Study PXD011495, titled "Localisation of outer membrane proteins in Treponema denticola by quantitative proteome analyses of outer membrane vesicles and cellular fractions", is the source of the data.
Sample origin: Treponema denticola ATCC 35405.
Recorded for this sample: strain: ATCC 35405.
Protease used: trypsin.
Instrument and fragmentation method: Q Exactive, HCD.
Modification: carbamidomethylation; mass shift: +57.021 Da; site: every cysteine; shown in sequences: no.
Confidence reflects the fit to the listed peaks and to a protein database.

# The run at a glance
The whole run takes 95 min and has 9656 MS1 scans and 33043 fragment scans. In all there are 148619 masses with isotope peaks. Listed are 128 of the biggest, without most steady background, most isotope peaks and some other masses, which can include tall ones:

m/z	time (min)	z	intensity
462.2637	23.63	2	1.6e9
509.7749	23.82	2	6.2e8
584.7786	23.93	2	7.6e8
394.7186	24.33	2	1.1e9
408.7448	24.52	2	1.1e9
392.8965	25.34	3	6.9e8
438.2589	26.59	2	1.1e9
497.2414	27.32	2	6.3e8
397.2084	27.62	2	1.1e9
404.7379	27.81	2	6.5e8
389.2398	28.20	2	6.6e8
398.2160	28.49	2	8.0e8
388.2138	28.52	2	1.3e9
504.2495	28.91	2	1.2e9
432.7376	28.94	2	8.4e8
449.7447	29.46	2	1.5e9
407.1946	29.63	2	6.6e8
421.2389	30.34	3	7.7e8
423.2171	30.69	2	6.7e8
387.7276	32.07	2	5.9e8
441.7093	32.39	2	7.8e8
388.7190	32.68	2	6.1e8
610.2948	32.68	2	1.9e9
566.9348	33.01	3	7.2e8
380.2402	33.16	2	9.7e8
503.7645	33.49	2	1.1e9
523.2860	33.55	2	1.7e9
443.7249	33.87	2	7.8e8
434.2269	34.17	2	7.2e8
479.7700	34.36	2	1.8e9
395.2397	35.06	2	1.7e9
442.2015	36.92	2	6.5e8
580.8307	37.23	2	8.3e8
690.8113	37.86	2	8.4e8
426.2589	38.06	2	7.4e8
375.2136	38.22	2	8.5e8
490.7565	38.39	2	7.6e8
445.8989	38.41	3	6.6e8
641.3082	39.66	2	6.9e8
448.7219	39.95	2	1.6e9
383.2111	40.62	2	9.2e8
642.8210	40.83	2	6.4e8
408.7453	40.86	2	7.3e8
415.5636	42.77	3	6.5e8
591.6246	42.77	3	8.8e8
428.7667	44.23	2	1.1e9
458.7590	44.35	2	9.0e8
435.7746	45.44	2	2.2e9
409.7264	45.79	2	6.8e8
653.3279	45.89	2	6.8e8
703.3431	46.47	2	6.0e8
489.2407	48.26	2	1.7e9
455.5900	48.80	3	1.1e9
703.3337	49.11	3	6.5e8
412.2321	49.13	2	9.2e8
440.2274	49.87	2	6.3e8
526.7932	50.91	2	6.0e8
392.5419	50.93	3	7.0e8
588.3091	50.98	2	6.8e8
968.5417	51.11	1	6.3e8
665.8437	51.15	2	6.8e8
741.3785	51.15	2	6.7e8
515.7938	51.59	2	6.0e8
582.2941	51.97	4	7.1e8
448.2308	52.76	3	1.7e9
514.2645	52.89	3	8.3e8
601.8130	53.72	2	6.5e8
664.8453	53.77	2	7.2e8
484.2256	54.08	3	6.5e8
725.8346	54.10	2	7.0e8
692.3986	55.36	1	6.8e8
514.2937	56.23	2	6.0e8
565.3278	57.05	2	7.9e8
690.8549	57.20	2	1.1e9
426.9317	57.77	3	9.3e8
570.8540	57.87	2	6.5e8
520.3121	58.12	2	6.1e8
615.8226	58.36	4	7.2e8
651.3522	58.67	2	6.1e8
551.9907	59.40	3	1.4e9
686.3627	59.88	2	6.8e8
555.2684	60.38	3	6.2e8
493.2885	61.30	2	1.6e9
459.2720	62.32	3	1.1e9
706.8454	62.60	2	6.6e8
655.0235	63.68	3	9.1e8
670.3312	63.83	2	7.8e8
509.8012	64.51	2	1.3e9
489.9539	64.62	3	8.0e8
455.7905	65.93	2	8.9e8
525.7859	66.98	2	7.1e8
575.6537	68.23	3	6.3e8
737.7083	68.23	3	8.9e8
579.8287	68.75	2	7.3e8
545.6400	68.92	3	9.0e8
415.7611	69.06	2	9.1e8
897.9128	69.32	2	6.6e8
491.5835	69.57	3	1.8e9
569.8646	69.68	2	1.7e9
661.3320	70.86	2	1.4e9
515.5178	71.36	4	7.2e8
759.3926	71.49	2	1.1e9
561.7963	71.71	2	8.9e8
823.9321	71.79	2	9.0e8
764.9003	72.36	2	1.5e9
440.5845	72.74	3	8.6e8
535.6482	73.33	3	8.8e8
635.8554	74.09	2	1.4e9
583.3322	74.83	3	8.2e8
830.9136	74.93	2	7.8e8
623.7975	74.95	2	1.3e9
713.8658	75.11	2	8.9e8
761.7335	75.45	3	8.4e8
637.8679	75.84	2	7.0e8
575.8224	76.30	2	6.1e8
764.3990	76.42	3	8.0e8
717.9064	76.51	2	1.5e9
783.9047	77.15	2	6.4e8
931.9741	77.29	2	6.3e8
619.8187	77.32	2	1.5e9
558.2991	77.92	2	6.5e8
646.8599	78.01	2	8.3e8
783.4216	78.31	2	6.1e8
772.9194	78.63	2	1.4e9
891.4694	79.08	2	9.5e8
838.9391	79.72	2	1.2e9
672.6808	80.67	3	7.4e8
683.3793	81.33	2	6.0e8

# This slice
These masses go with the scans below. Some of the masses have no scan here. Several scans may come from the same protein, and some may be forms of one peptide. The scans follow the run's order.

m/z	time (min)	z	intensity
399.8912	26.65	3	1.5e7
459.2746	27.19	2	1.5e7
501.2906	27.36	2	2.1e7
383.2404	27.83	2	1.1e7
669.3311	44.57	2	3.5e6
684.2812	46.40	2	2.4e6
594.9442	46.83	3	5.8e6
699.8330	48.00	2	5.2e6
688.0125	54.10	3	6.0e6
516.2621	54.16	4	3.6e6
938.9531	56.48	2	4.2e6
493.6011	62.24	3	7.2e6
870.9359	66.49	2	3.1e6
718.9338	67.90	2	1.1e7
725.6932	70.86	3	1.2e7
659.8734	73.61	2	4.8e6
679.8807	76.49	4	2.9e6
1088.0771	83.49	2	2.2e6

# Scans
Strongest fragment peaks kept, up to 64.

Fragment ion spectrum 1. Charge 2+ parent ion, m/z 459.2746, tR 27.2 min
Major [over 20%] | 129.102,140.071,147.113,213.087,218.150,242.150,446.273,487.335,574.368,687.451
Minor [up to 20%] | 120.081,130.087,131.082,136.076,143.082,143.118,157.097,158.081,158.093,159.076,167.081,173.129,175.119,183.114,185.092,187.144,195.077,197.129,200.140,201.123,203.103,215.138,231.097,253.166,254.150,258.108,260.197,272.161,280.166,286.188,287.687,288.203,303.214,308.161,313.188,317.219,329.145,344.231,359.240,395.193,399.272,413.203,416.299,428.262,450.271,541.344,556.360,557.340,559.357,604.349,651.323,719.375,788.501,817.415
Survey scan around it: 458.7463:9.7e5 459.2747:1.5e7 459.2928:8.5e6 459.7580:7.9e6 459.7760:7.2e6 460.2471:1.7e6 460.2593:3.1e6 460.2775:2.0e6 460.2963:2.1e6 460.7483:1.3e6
Likeliest peptide: ETISALRK (99%)
Source protein: Elongation factor 4 (lepA, P60794)
Ion assignments: {"y1": 147.113, "y2": 303.214, "y3": 416.299, "y4": 487.335, "y5": 574.368, "y5²⁺": 287.687, "y6": 687.451, "y6²⁺": 344.231, "y7": 788.501, "b2": 231.097, "y1-H2O": 129.102, "y1-NH3": 130.087, "y2-NH3": 286.188, "y3-NH3": 399.272, "y5-H2O": 556.360, "y5-NH3": 557.340, "b2-H2O": 213.087, "b4-H2O": 413.203, "a2": 203.103, "p-H2O²⁺": 450.271, "int SA-CO": 131.082, "int SA": 159.076, "int IS-CO": 173.129, "int IS-H2O": 183.114, "int TI-CO": 187.144, "int TI-H2O": 197.129, "int IS": 201.123, "int TI": 215.138, "int ISA-H2O": 254.150, "int ISA": 272.161, "int SALR": 428.262}

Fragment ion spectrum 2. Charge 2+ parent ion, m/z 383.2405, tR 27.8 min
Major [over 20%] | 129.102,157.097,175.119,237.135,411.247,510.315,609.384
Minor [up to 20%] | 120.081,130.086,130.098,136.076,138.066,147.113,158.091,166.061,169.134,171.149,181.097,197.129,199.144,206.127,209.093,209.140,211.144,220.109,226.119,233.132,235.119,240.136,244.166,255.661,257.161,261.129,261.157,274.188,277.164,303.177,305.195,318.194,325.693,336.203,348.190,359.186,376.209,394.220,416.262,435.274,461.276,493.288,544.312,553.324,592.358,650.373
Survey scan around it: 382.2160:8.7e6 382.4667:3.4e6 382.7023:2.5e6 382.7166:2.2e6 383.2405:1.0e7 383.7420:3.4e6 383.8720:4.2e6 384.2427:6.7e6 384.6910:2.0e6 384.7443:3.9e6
Likeliest peptide: GVVVHVR (98%)
Source protein: Elongation factor 4 (lepA, P60794)
Ion assignments: {"y1": 175.119, "y2": 274.188, "y3": 411.247, "y4": 510.315, "y4²⁺": 255.661, "y5": 609.384, "y5²⁺": 305.195, "b2": 157.097, "y1-NH3": 158.091, "y2-NH3": 257.161, "y3-NH3": 394.220, "y4-NH3": 493.288, "y5-NH3": 592.358, "a2": 129.102, "int VV-CO": 171.149, "int VV": 199.144, "int VH-CO": 209.140, "int VH": 237.135, "int VVH": 336.203, "int VVVH": 435.274}

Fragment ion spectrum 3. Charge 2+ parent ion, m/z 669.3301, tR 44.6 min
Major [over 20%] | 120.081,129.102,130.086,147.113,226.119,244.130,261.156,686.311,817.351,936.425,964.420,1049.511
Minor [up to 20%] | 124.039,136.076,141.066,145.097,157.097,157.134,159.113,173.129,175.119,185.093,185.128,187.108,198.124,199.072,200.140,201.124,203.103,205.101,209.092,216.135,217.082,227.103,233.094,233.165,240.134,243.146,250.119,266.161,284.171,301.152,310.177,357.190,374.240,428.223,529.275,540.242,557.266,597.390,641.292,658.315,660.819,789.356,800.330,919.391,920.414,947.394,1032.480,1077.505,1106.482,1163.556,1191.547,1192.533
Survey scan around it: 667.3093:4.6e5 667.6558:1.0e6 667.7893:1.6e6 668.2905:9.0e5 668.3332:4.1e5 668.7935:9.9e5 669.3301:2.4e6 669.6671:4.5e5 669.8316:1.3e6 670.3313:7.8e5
Likeliest peptide: RAEAEEMFLNK (99%)
Source protein: Uncharacterized protein (TDE_0304, Q73QY9)
Ion assignments: {"y1": 147.113, "y2": 261.156, "y3": 374.240, "b3": 357.190, "b4": 428.223, "b5": 557.266, "b6": 686.311, "b7": 817.351, "b8": 964.420, "b9": 1077.505, "b10": 1191.547, "y1-H2O": 129.102, "y1-NH3": 130.086, "y2-H2O": 243.146, "y2-NH3": 244.130, "b5-NH3": 540.242, "b7-NH3": 800.330, "b8-NH3": 947.394, "a5": 529.275, "a6": 658.315, "a7": 789.356, "a8": 936.425, "a9": 1049.511, "a10": 1163.556, "p-NH3²⁺": 660.819, "imm(F)": 120.081}

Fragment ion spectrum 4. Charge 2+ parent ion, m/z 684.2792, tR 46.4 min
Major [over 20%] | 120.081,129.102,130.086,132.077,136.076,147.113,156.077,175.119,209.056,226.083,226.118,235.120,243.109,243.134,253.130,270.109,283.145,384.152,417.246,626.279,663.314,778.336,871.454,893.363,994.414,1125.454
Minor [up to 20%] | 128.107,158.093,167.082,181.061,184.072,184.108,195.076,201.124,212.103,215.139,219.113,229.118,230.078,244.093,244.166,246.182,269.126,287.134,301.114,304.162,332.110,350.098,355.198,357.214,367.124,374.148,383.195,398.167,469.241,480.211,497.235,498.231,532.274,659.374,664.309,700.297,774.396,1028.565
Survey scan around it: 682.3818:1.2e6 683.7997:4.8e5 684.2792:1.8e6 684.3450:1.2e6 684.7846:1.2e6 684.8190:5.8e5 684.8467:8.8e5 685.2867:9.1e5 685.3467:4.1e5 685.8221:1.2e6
Likeliest peptide: NQMTDDMDIER (90%)
Source protein: Elongation factor 4 (lepA, P60794)
Ion assignments: {"y1": 175.119, "y2": 304.162, "y3": 417.246, "y4": 532.274, "y5": 663.314, "y6": 778.336, "y7": 893.363, "y8": 994.414, "y9": 1125.454, "b2": 243.109, "b3": 374.148, "y1-NH3": 158.093, "y2-NH3": 287.134, "b2-NH3": 226.083, "int TDD": 332.110}

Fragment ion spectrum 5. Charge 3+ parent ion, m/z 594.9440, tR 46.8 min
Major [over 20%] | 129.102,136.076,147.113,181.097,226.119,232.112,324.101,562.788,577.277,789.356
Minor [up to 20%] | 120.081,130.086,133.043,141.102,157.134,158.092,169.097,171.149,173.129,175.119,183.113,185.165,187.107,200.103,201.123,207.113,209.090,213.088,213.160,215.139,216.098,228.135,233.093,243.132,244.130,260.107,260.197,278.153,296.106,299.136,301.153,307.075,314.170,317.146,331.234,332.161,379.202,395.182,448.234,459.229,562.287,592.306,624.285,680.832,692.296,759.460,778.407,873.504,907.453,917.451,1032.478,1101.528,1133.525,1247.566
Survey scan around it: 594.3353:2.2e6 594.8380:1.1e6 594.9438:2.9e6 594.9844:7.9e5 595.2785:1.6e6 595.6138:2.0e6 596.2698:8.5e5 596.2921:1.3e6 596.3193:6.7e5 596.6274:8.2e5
Likeliest peptide: YCVINTDKPDELCR (99%)
Source protein: Membrane protein, putative (TDE_0930, Q73P69)
Ion assignments: {"y1": 175.119, "y3": 448.234, "y4": 577.277, "y5": 692.296, "y6": 789.356, "y6²⁺": 395.182, "y7": 917.451, "y7²⁺": 459.229, "y8": 1032.478, "y9": 1133.525, "y10": 1247.566, "y10²⁺": 624.285, "y11²⁺": 680.832, "b2": 324.101, "y1-NH3": 158.092, "a2": 296.106, "imm(C(cam))": 133.043, "imm(Y)": 136.076}

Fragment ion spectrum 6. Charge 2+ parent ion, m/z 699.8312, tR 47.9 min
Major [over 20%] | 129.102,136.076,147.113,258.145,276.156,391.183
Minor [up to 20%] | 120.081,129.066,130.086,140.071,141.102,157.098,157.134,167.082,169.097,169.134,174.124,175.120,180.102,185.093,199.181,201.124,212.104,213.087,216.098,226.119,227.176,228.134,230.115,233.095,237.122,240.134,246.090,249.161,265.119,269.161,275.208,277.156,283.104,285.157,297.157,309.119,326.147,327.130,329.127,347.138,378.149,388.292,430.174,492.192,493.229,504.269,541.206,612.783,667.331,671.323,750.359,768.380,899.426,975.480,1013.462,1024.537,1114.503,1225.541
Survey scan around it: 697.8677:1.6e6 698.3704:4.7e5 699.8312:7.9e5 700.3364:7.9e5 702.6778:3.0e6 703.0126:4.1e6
Likeliest peptide: GVQTNMTYLDEK (99%)
Source protein: Elongation factor 4 (lepA, P60794)
Ion assignments: {"y1": 147.113, "y2": 276.156, "y3": 391.183, "y4": 504.269, "y5": 667.331, "y6": 768.380, "y7": 899.426, "y8": 1013.462, "y9": 1114.503, "y11²⁺": 671.323, "b2": 157.098, "b3": 285.157, "y1-NH3": 130.086, "y2-H2O": 258.145, "y10-NH3": 1225.541, "y10-H2O²⁺": 612.783, "a2": 129.102, "int QT-H2O": 212.104, "int TN": 216.098, "int VQ": 228.134, "int QT": 230.115, "int MT": 233.095, "int TY-CO": 237.122, "int NM": 246.090, "int YL-CO": 249.161, "int TY": 265.119, "int YL": 277.156, "int TNM-H2O": 329.127, "int TNM": 347.138, "int TYLD": 493.229, "imm(Y)": 136.076}

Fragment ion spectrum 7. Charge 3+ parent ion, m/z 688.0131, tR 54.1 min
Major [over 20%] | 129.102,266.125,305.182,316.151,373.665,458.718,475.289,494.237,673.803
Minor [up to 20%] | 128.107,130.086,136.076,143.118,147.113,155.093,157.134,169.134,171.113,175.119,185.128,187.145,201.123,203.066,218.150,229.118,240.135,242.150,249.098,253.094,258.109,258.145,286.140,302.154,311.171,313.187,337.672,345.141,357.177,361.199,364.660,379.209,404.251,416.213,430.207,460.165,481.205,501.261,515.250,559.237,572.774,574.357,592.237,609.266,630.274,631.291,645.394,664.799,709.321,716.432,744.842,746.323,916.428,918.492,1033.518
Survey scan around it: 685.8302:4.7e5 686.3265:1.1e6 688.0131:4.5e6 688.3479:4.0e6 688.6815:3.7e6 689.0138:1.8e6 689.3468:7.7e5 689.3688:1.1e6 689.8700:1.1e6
Likeliest peptide: HQIDHDLGLDSDAAVAVSAK (99%)
Source protein: Elongation factor 4 (lepA, P60794)
Ion assignments: {"y1": 147.113, "y2": 218.150, "y3": 305.182, "y4": 404.251, "y5": 475.289, "y6": 574.357, "y7": 645.394, "y8": 716.432, "y10": 918.492, "y11": 1033.518, "b2": 266.125, "b3": 379.209, "b4": 494.237, "b5": 631.291, "b5²⁺": 316.151, "b6": 746.323, "b6²⁺": 373.665, "b7²⁺": 430.207, "b8": 916.428, "b8²⁺": 458.718, "b10²⁺": 572.774, "b12²⁺": 673.803, "b13²⁺": 709.321, "b14²⁺": 744.842, "y1-H2O": 129.102, "y1-NH3": 130.086, "y2-NH3": 201.123, "b2-NH3": 249.098, "b3-H2O": 361.199, "b6-H2O²⁺": 364.660, "b12-H2O²⁺": 664.799, "int LG-CO": 143.118, "int LG": 171.113, "int DS": 203.066, "int ID": 229.118, "int AVS-H2O": 240.135, "int QI": 242.150, "int DH": 253.094, "int DAA": 258.109, "int AVS": 258.145, "int DLG": 286.140, "int AAVA": 313.187, "int SDAA": 345.141, "int QID": 357.177, "int IDHD": 481.205}

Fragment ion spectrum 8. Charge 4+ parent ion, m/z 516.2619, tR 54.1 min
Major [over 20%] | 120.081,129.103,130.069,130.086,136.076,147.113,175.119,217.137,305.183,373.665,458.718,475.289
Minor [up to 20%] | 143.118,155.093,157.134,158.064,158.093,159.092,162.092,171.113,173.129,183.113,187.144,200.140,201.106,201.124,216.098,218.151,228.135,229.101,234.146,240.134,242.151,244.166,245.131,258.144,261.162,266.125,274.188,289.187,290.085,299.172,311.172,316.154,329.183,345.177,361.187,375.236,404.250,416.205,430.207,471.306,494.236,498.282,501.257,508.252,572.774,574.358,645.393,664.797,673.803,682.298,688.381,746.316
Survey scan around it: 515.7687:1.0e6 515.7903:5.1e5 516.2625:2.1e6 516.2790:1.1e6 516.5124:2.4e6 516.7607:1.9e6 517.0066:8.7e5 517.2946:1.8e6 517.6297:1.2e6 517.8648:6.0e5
The same neutral mass as scan 7, at another charge and at about the same time. Recurring here: that scan's b12²⁺, y1, y2, y3, y4, y5, y6 and y7.
Likeliest peptide: HQIDHDLGLDSDAAVAVSAK (99%)
Source protein: Elongation factor 4 (lepA, P60794)
Ion assignments: {"y1": 147.113, "y2": 218.151, "y3": 305.183, "y4": 404.250, "y5": 475.289, "y6": 574.358, "y7": 645.393, "b2": 266.125, "b4": 494.236, "b5²⁺": 316.154, "b6": 746.316, "b6²⁺": 373.665, "b7²⁺": 430.207, "b8²⁺": 458.718, "b10²⁺": 572.774, "b12²⁺": 673.803, "y1-H2O": 129.103, "y1-NH3": 130.086, "y2-H2O": 200.140, "y2-NH3": 201.124, "y11-H2O²⁺": 508.252, "b12-H2O²⁺": 664.797, "int AVS-H2O": 240.134, "int AAV": 242.151, "int AVS": 258.144, "int AVSA": 329.183}

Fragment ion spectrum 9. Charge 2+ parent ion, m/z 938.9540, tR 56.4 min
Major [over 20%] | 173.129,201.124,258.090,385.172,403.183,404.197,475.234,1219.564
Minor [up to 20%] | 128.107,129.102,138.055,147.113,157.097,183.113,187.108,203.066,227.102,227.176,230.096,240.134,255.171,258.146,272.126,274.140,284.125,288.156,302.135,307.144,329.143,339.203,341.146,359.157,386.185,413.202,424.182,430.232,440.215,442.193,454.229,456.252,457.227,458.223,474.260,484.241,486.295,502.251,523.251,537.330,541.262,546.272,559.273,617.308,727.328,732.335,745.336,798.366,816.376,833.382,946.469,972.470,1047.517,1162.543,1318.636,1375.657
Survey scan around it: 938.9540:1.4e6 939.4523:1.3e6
Likeliest peptide: TVSDVGVGDTITDAAAPCK (99%)
Source protein: Elongation factor 4 (lepA, P60794)
Ion assignments: {"y1": 147.113, "y2": 307.144, "y3": 404.197, "y4": 475.234, "y5": 546.272, "y6": 617.308, "y7": 732.335, "y8": 833.382, "y9": 946.469, "y10": 1047.517, "y11": 1162.543, "y12": 1219.564, "y13": 1318.636, "y14": 1375.657, "b2": 201.124, "b3": 288.156, "b4": 403.183, "b5": 502.251, "b6": 559.273, "y1-H2O": 129.102, "y3-H2O": 386.185, "y4-H2O": 457.227, "b2-H2O": 183.113, "b4-H2O": 385.172, "b5-H2O": 484.241, "b6-H2O": 541.262, "a2": 173.129, "a5": 474.260, "int VG": 157.097, "int VS": 187.108, "int SD": 203.066, "int PC-CO": 230.096, "int AAP": 240.134, "int PC": 258.090, "int DVG": 272.126, "int VSD-H2O": 284.125, "int VSD": 302.135, "int SDVG": 359.157}

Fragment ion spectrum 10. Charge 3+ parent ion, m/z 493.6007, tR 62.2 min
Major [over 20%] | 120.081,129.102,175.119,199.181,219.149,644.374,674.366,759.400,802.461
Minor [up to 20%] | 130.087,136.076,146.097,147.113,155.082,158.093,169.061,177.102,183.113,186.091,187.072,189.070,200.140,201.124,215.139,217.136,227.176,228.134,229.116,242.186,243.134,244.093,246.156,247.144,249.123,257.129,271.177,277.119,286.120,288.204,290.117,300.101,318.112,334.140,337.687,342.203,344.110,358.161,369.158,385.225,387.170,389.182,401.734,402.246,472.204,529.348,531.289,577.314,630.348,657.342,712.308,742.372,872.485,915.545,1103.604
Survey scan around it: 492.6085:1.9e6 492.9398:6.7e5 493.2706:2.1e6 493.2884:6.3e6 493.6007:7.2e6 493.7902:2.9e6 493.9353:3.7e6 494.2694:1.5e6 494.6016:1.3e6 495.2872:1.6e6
Likeliest peptide: VFEGMIKPGMTIR (99%)
Source protein: Elongation factor 4 (lepA, P60794)
Ion assignments: {"y1": 175.119, "y2": 288.204, "y5": 577.314, "y6": 674.366, "y6²⁺": 337.687, "y7": 802.461, "y7²⁺": 401.734, "y8": 915.545, "y10": 1103.604, "b2": 247.144, "y1-NH3": 158.093, "y2-NH3": 271.177, "y6-NH3": 657.342, "a2": 219.149, "int PGM": 286.120, "int GMT": 290.117, "int EGM-H2O": 300.101, "int EGM": 318.112, "int FEG": 334.140, "int PGMT": 387.170, "imm(F)": 120.081}

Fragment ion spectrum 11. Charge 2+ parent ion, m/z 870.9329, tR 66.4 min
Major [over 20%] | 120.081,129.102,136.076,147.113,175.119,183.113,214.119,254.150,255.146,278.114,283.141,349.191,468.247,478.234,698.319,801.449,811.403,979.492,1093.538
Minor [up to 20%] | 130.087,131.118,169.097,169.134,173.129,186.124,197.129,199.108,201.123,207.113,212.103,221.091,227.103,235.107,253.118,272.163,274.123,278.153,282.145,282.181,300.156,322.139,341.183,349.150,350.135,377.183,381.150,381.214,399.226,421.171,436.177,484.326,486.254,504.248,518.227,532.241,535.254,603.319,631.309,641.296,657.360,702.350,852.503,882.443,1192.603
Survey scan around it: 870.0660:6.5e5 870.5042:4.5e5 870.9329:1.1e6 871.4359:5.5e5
Likeliest peptide: ISAYNVNPAIGYEAMK (99%)
Source protein: Uncharacterized protein (TDE_0304, Q73QY9)
Ion assignments: {"y1": 147.113, "y2": 278.153, "y3": 349.191, "y4": 478.234, "y5": 641.296, "y6": 698.319, "y7": 811.403, "y8": 882.443, "y9": 979.492, "y10": 1093.538, "y11": 1192.603, "b2": 201.123, "b3": 272.163, "y1-H2O": 129.102, "y1-NH3": 130.087, "b2-H2O": 183.113, "b3-H2O": 254.150, "b5-NH3": 532.241, "b6-NH3": 631.309, "a2": 173.129, "int PA": 169.097, "int NV-CO": 186.124, "int AY-CO": 207.113, "int NP": 212.103, "int NV": 214.119, "int GY": 221.091, "int AY": 235.107, "int YN": 278.114, "int PAI": 282.181, "int NPA": 283.141, "int SAY": 322.139, "int AYN": 349.150, "int GYE": 350.135, "int YNV": 377.183, "int GYEA": 421.171, "imm(Y)": 136.076}

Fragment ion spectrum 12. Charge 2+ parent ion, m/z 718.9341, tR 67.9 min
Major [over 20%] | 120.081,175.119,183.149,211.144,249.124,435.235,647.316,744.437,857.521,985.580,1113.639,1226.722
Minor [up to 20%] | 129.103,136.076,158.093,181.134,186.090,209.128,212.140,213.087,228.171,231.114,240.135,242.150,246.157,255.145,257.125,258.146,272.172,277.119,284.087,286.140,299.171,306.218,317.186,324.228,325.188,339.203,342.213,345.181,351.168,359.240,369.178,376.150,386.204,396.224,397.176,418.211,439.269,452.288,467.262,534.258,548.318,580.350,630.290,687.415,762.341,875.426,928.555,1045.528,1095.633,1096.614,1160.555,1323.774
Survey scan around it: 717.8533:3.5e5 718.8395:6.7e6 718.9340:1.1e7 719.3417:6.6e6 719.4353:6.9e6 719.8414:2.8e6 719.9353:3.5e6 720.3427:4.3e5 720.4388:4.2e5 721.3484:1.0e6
Likeliest peptide: IPIQGAIGSQIIAR (99%)
Source protein: Elongation factor 4 (lepA, P60794)
Ion assignments: {"y1": 175.119, "y2": 246.157, "y3": 359.240, "y6": 687.415, "y7": 744.437, "y8": 857.521, "y9": 928.555, "y10": 985.580, "y11": 1113.639, "y12": 1226.722, "y13": 1323.774, "b2": 211.144, "b3": 324.228, "b4": 452.288, "b6": 580.350, "y1-NH3": 158.093, "y3-NH3": 342.213, "y11-H2O": 1095.633, "y11-NH3": 1096.614, "y11-H2O²⁺": 548.318, "b3-H2O": 306.218, "a2": 183.149, "int IGS-H2O": 240.135, "int IQ": 242.150, "int QGA": 257.125, "int IGS": 258.146, "int IQG": 299.171, "int PIQ": 339.203, "int IGSQ": 386.204, "int PIQG": 396.224, "int PIQGA": 467.262}

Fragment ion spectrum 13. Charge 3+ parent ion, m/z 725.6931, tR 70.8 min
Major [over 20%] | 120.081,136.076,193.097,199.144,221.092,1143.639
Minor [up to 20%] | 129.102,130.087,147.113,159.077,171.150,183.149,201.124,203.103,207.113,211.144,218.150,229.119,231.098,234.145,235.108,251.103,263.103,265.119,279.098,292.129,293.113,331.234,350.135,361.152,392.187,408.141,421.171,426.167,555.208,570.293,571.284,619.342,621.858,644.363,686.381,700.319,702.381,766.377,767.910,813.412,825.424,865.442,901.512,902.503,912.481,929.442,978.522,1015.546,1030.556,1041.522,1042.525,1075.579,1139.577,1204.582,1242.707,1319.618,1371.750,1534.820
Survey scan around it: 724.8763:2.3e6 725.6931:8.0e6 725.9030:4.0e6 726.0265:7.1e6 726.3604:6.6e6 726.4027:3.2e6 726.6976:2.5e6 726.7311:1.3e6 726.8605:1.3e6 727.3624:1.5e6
Likeliest peptide: GYASFDYEVIETRPTDLAK (99%)
Source protein: Elongation factor 4 (lepA, P60794)
Ion assignments: {"y1": 147.113, "y2": 218.150, "y3": 331.234, "y6": 644.363, "y8": 901.512, "y9": 1030.556, "y10": 1143.639, "y11": 1242.707, "y11²⁺": 621.858, "y12": 1371.750, "y12²⁺": 686.381, "y13": 1534.820, "y13²⁺": 767.910, "y14²⁺": 825.424, "b2": 221.092, "b3": 292.129, "y1-H2O": 129.102, "y1-NH3": 130.087, "y2-NH3": 201.124, "b4-H2O": 361.152, "a2": 193.097, "int AS": 159.077, "int ET-CO": 203.103, "int YA-CO": 207.113, "int EV": 229.119, "int ET": 231.098, "int YA": 235.108, "int DY-CO": 251.103, "int FD": 263.103, "int YE-CO": 265.119, "int DY": 279.098, "int YE": 293.113, "int SFD": 350.135, "int DYE": 408.141, "int ASFD": 421.171, "int FDY": 426.167, "int FDYE": 555.208, "imm(F)": 120.081, "imm(Y)": 136.076}

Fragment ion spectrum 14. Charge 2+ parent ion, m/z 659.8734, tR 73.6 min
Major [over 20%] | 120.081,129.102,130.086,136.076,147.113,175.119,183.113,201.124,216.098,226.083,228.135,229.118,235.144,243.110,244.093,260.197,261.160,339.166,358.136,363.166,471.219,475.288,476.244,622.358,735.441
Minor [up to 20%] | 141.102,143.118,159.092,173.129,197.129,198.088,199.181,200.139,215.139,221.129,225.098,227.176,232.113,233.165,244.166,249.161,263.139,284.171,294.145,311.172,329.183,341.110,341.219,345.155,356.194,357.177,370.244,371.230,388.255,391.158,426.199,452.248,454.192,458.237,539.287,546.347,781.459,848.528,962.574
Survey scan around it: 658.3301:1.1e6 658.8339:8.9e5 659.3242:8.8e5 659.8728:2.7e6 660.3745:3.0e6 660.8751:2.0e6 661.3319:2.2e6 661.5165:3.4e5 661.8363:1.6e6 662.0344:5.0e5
Likeliest peptide: LDQNILFSQIK (99%)
Source protein: Uncharacterized protein (TDE_0304, Q73QY9)
Ion assignments: {"y1": 147.113, "y2": 260.197, "y3": 388.255, "y4": 475.288, "y5": 622.358, "y6": 735.441, "y7": 848.528, "y8": 962.574, "b2": 229.118, "b3": 357.177, "b4": 471.219, "y1-H2O": 129.102, "y1-NH3": 130.086, "y3-H2O": 370.244, "y3-NH3": 371.230, "b3-H2O": 339.166, "b4-NH3": 454.192, "a2": 201.124, "a3": 329.183, "int SQ-H2O": 198.088, "int IL-CO": 199.181, "int NI-CO": 200.139, "int SQ": 216.098, "int IL": 227.176, "int NI": 228.135, "int LF-CO": 233.165, "int QN": 243.110, "int DQ": 244.093, "int LF": 261.160, "int NIL": 341.219, "int FSQ-H2O": 345.155, "int QNI": 356.194, "int DQN": 358.136, "int FSQ": 363.166, "imm(F)": 120.081}

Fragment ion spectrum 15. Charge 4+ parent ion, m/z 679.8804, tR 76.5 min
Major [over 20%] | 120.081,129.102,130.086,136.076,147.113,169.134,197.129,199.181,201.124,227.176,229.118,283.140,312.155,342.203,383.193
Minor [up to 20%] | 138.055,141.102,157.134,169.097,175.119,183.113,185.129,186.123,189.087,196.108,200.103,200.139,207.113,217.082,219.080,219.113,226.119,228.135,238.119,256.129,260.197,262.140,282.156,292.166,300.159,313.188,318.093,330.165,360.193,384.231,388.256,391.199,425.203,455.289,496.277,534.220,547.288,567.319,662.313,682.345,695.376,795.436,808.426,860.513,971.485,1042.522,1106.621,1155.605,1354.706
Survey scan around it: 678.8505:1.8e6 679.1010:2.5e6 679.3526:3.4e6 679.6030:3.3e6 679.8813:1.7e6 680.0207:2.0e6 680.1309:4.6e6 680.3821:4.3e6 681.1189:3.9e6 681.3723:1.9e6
Likeliest peptide: IDILINGKPVDALAQLAYKPSAYDK (90%)
Source protein: Elongation factor 4 (lepA, P60794)
Ion assignments: {"y1": 147.113, "y2": 262.140, "y3": 425.203, "y7": 808.426, "y8": 971.485, "y9": 1042.522, "y10": 1155.605, "y12": 1354.706, "b2": 229.118, "b3": 342.203, "b4": 455.289, "y1-H2O": 129.102, "y1-NH3": 130.086, "y6-H2O": 662.313, "a2": 201.124, "int PSA-H2O": 238.119, "int PSA": 256.129, "int DAL": 300.159, "int PVD": 312.155, "int LAQ": 313.188, "int PVDA": 383.193, "int PVDAL": 496.277, "int PSAYD": 534.220, "imm(Y)": 136.076}

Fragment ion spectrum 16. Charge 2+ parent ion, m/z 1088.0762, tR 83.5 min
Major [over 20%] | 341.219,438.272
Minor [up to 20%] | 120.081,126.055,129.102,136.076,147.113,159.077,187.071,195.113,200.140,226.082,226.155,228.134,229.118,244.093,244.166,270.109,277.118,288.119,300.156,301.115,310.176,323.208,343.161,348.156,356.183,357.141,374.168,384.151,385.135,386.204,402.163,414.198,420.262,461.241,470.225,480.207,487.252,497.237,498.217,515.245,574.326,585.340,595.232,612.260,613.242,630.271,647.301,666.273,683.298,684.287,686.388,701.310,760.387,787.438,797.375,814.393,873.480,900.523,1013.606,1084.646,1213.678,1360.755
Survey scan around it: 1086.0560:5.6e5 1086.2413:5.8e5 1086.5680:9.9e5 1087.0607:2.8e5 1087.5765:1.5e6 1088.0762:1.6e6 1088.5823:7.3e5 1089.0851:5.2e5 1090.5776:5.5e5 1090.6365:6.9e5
Likeliest peptide: TGENIDALFEAIITTFPPPK at M+1 (99%)
Source protein: Elongation factor 4 (lepA, P60794)
Ion assignments: {"y1": 147.113, "y2": 244.166, "y3": 341.219, "y4": 438.272, "y5": 585.340, "y6": 686.388, "y7": 787.438, "y8": 900.523, "y9": 1013.606, "y10": 1084.646, "y11": 1213.678, "y12": 1360.755, "b2": 159.077, "b3": 288.119, "b4": 402.163, "b5": 515.245, "b6": 630.271, "b7": 701.310, "b8": 814.393, "y1-H2O": 129.102, "y2-H2O": 226.155, "y3-H2O": 323.208, "y4-H2O": 420.262, "b3-H2O": 270.109, "b4-H2O": 384.151, "b4-NH3": 385.135, "b5-H2O": 497.237, "b5-NH3": 498.217, "b6-H2O": 612.260, "b6-NH3": 613.242, "b7-H2O": 683.298, "b7-NH3": 684.287, "b8-NH3": 797.375, "a4": 374.168, "a5": 487.252, "int GE": 187.071, "int PP": 195.113, "int NI-CO": 200.140, "int EN-H2O": 226.082, "int NI": 228.134, "int ID": 229.118, "int EN": 244.093, "int FE": 277.118, "int IDA": 300.156, "int GEN": 301.115, "int NID": 343.161, "int FEA": 348.156, "int GENI": 414.198, "int ALFE": 461.241, "imm(F)": 120.081}

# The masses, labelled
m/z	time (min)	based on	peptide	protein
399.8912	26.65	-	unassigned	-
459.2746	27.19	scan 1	ETISALRK	lepA
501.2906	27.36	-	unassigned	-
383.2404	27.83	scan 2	GVVVHVR	lepA
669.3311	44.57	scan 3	RAEAEEMFLNK	Uncharacterized protein (Q73QY9)
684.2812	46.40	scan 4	NQMTDDMDIER	lepA
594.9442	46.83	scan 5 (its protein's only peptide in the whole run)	YCVINTDKPDELCR	Membrane protein, putative (Q73P69) (rests on one peptide)
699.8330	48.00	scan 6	GVQTNMTYLDEK	lepA
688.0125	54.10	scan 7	HQIDHDLGLDSDAAVAVSAK	lepA
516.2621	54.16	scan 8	HQIDHDLGLDSDAAVAVSAK	lepA
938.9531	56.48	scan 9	TVSDVGVGDTITDAAAPCK	lepA
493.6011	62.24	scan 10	VFEGMIKPGMTIR	lepA
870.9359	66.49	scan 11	ISAYNVNPAIGYEAMK	Uncharacterized protein (Q73QY9)
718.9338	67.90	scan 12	IPIQGAIGSQIIAR	lepA
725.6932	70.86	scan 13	GYASFDYEVIETRPTDLAK	lepA
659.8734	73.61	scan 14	LDQNILFSQIK	Uncharacterized protein (Q73QY9)
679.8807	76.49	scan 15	IDILINGKPVDALAQLAYKPSAYDK	lepA
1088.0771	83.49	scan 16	TGENIDALFEAIITTFPPPK at M+1	lepA

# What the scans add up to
- Scans 1, 2, 4, 6, 7, 8, 9, 10, 12, 13, 15 and 16: 11 peptides of Elongation factor 4 (lepA, P60794). These scans cover residues 41-51, 148-187, 208-227, 267-285, 430-441, 468-511 and 530-551 of its 601 residues.
- Scans 3, 11 and 14: 3 peptides of Uncharacterized protein (TDE_0304, Q73QY9). These scans cover residues 165-180, 191-201 and 484-494 of its 509 residues.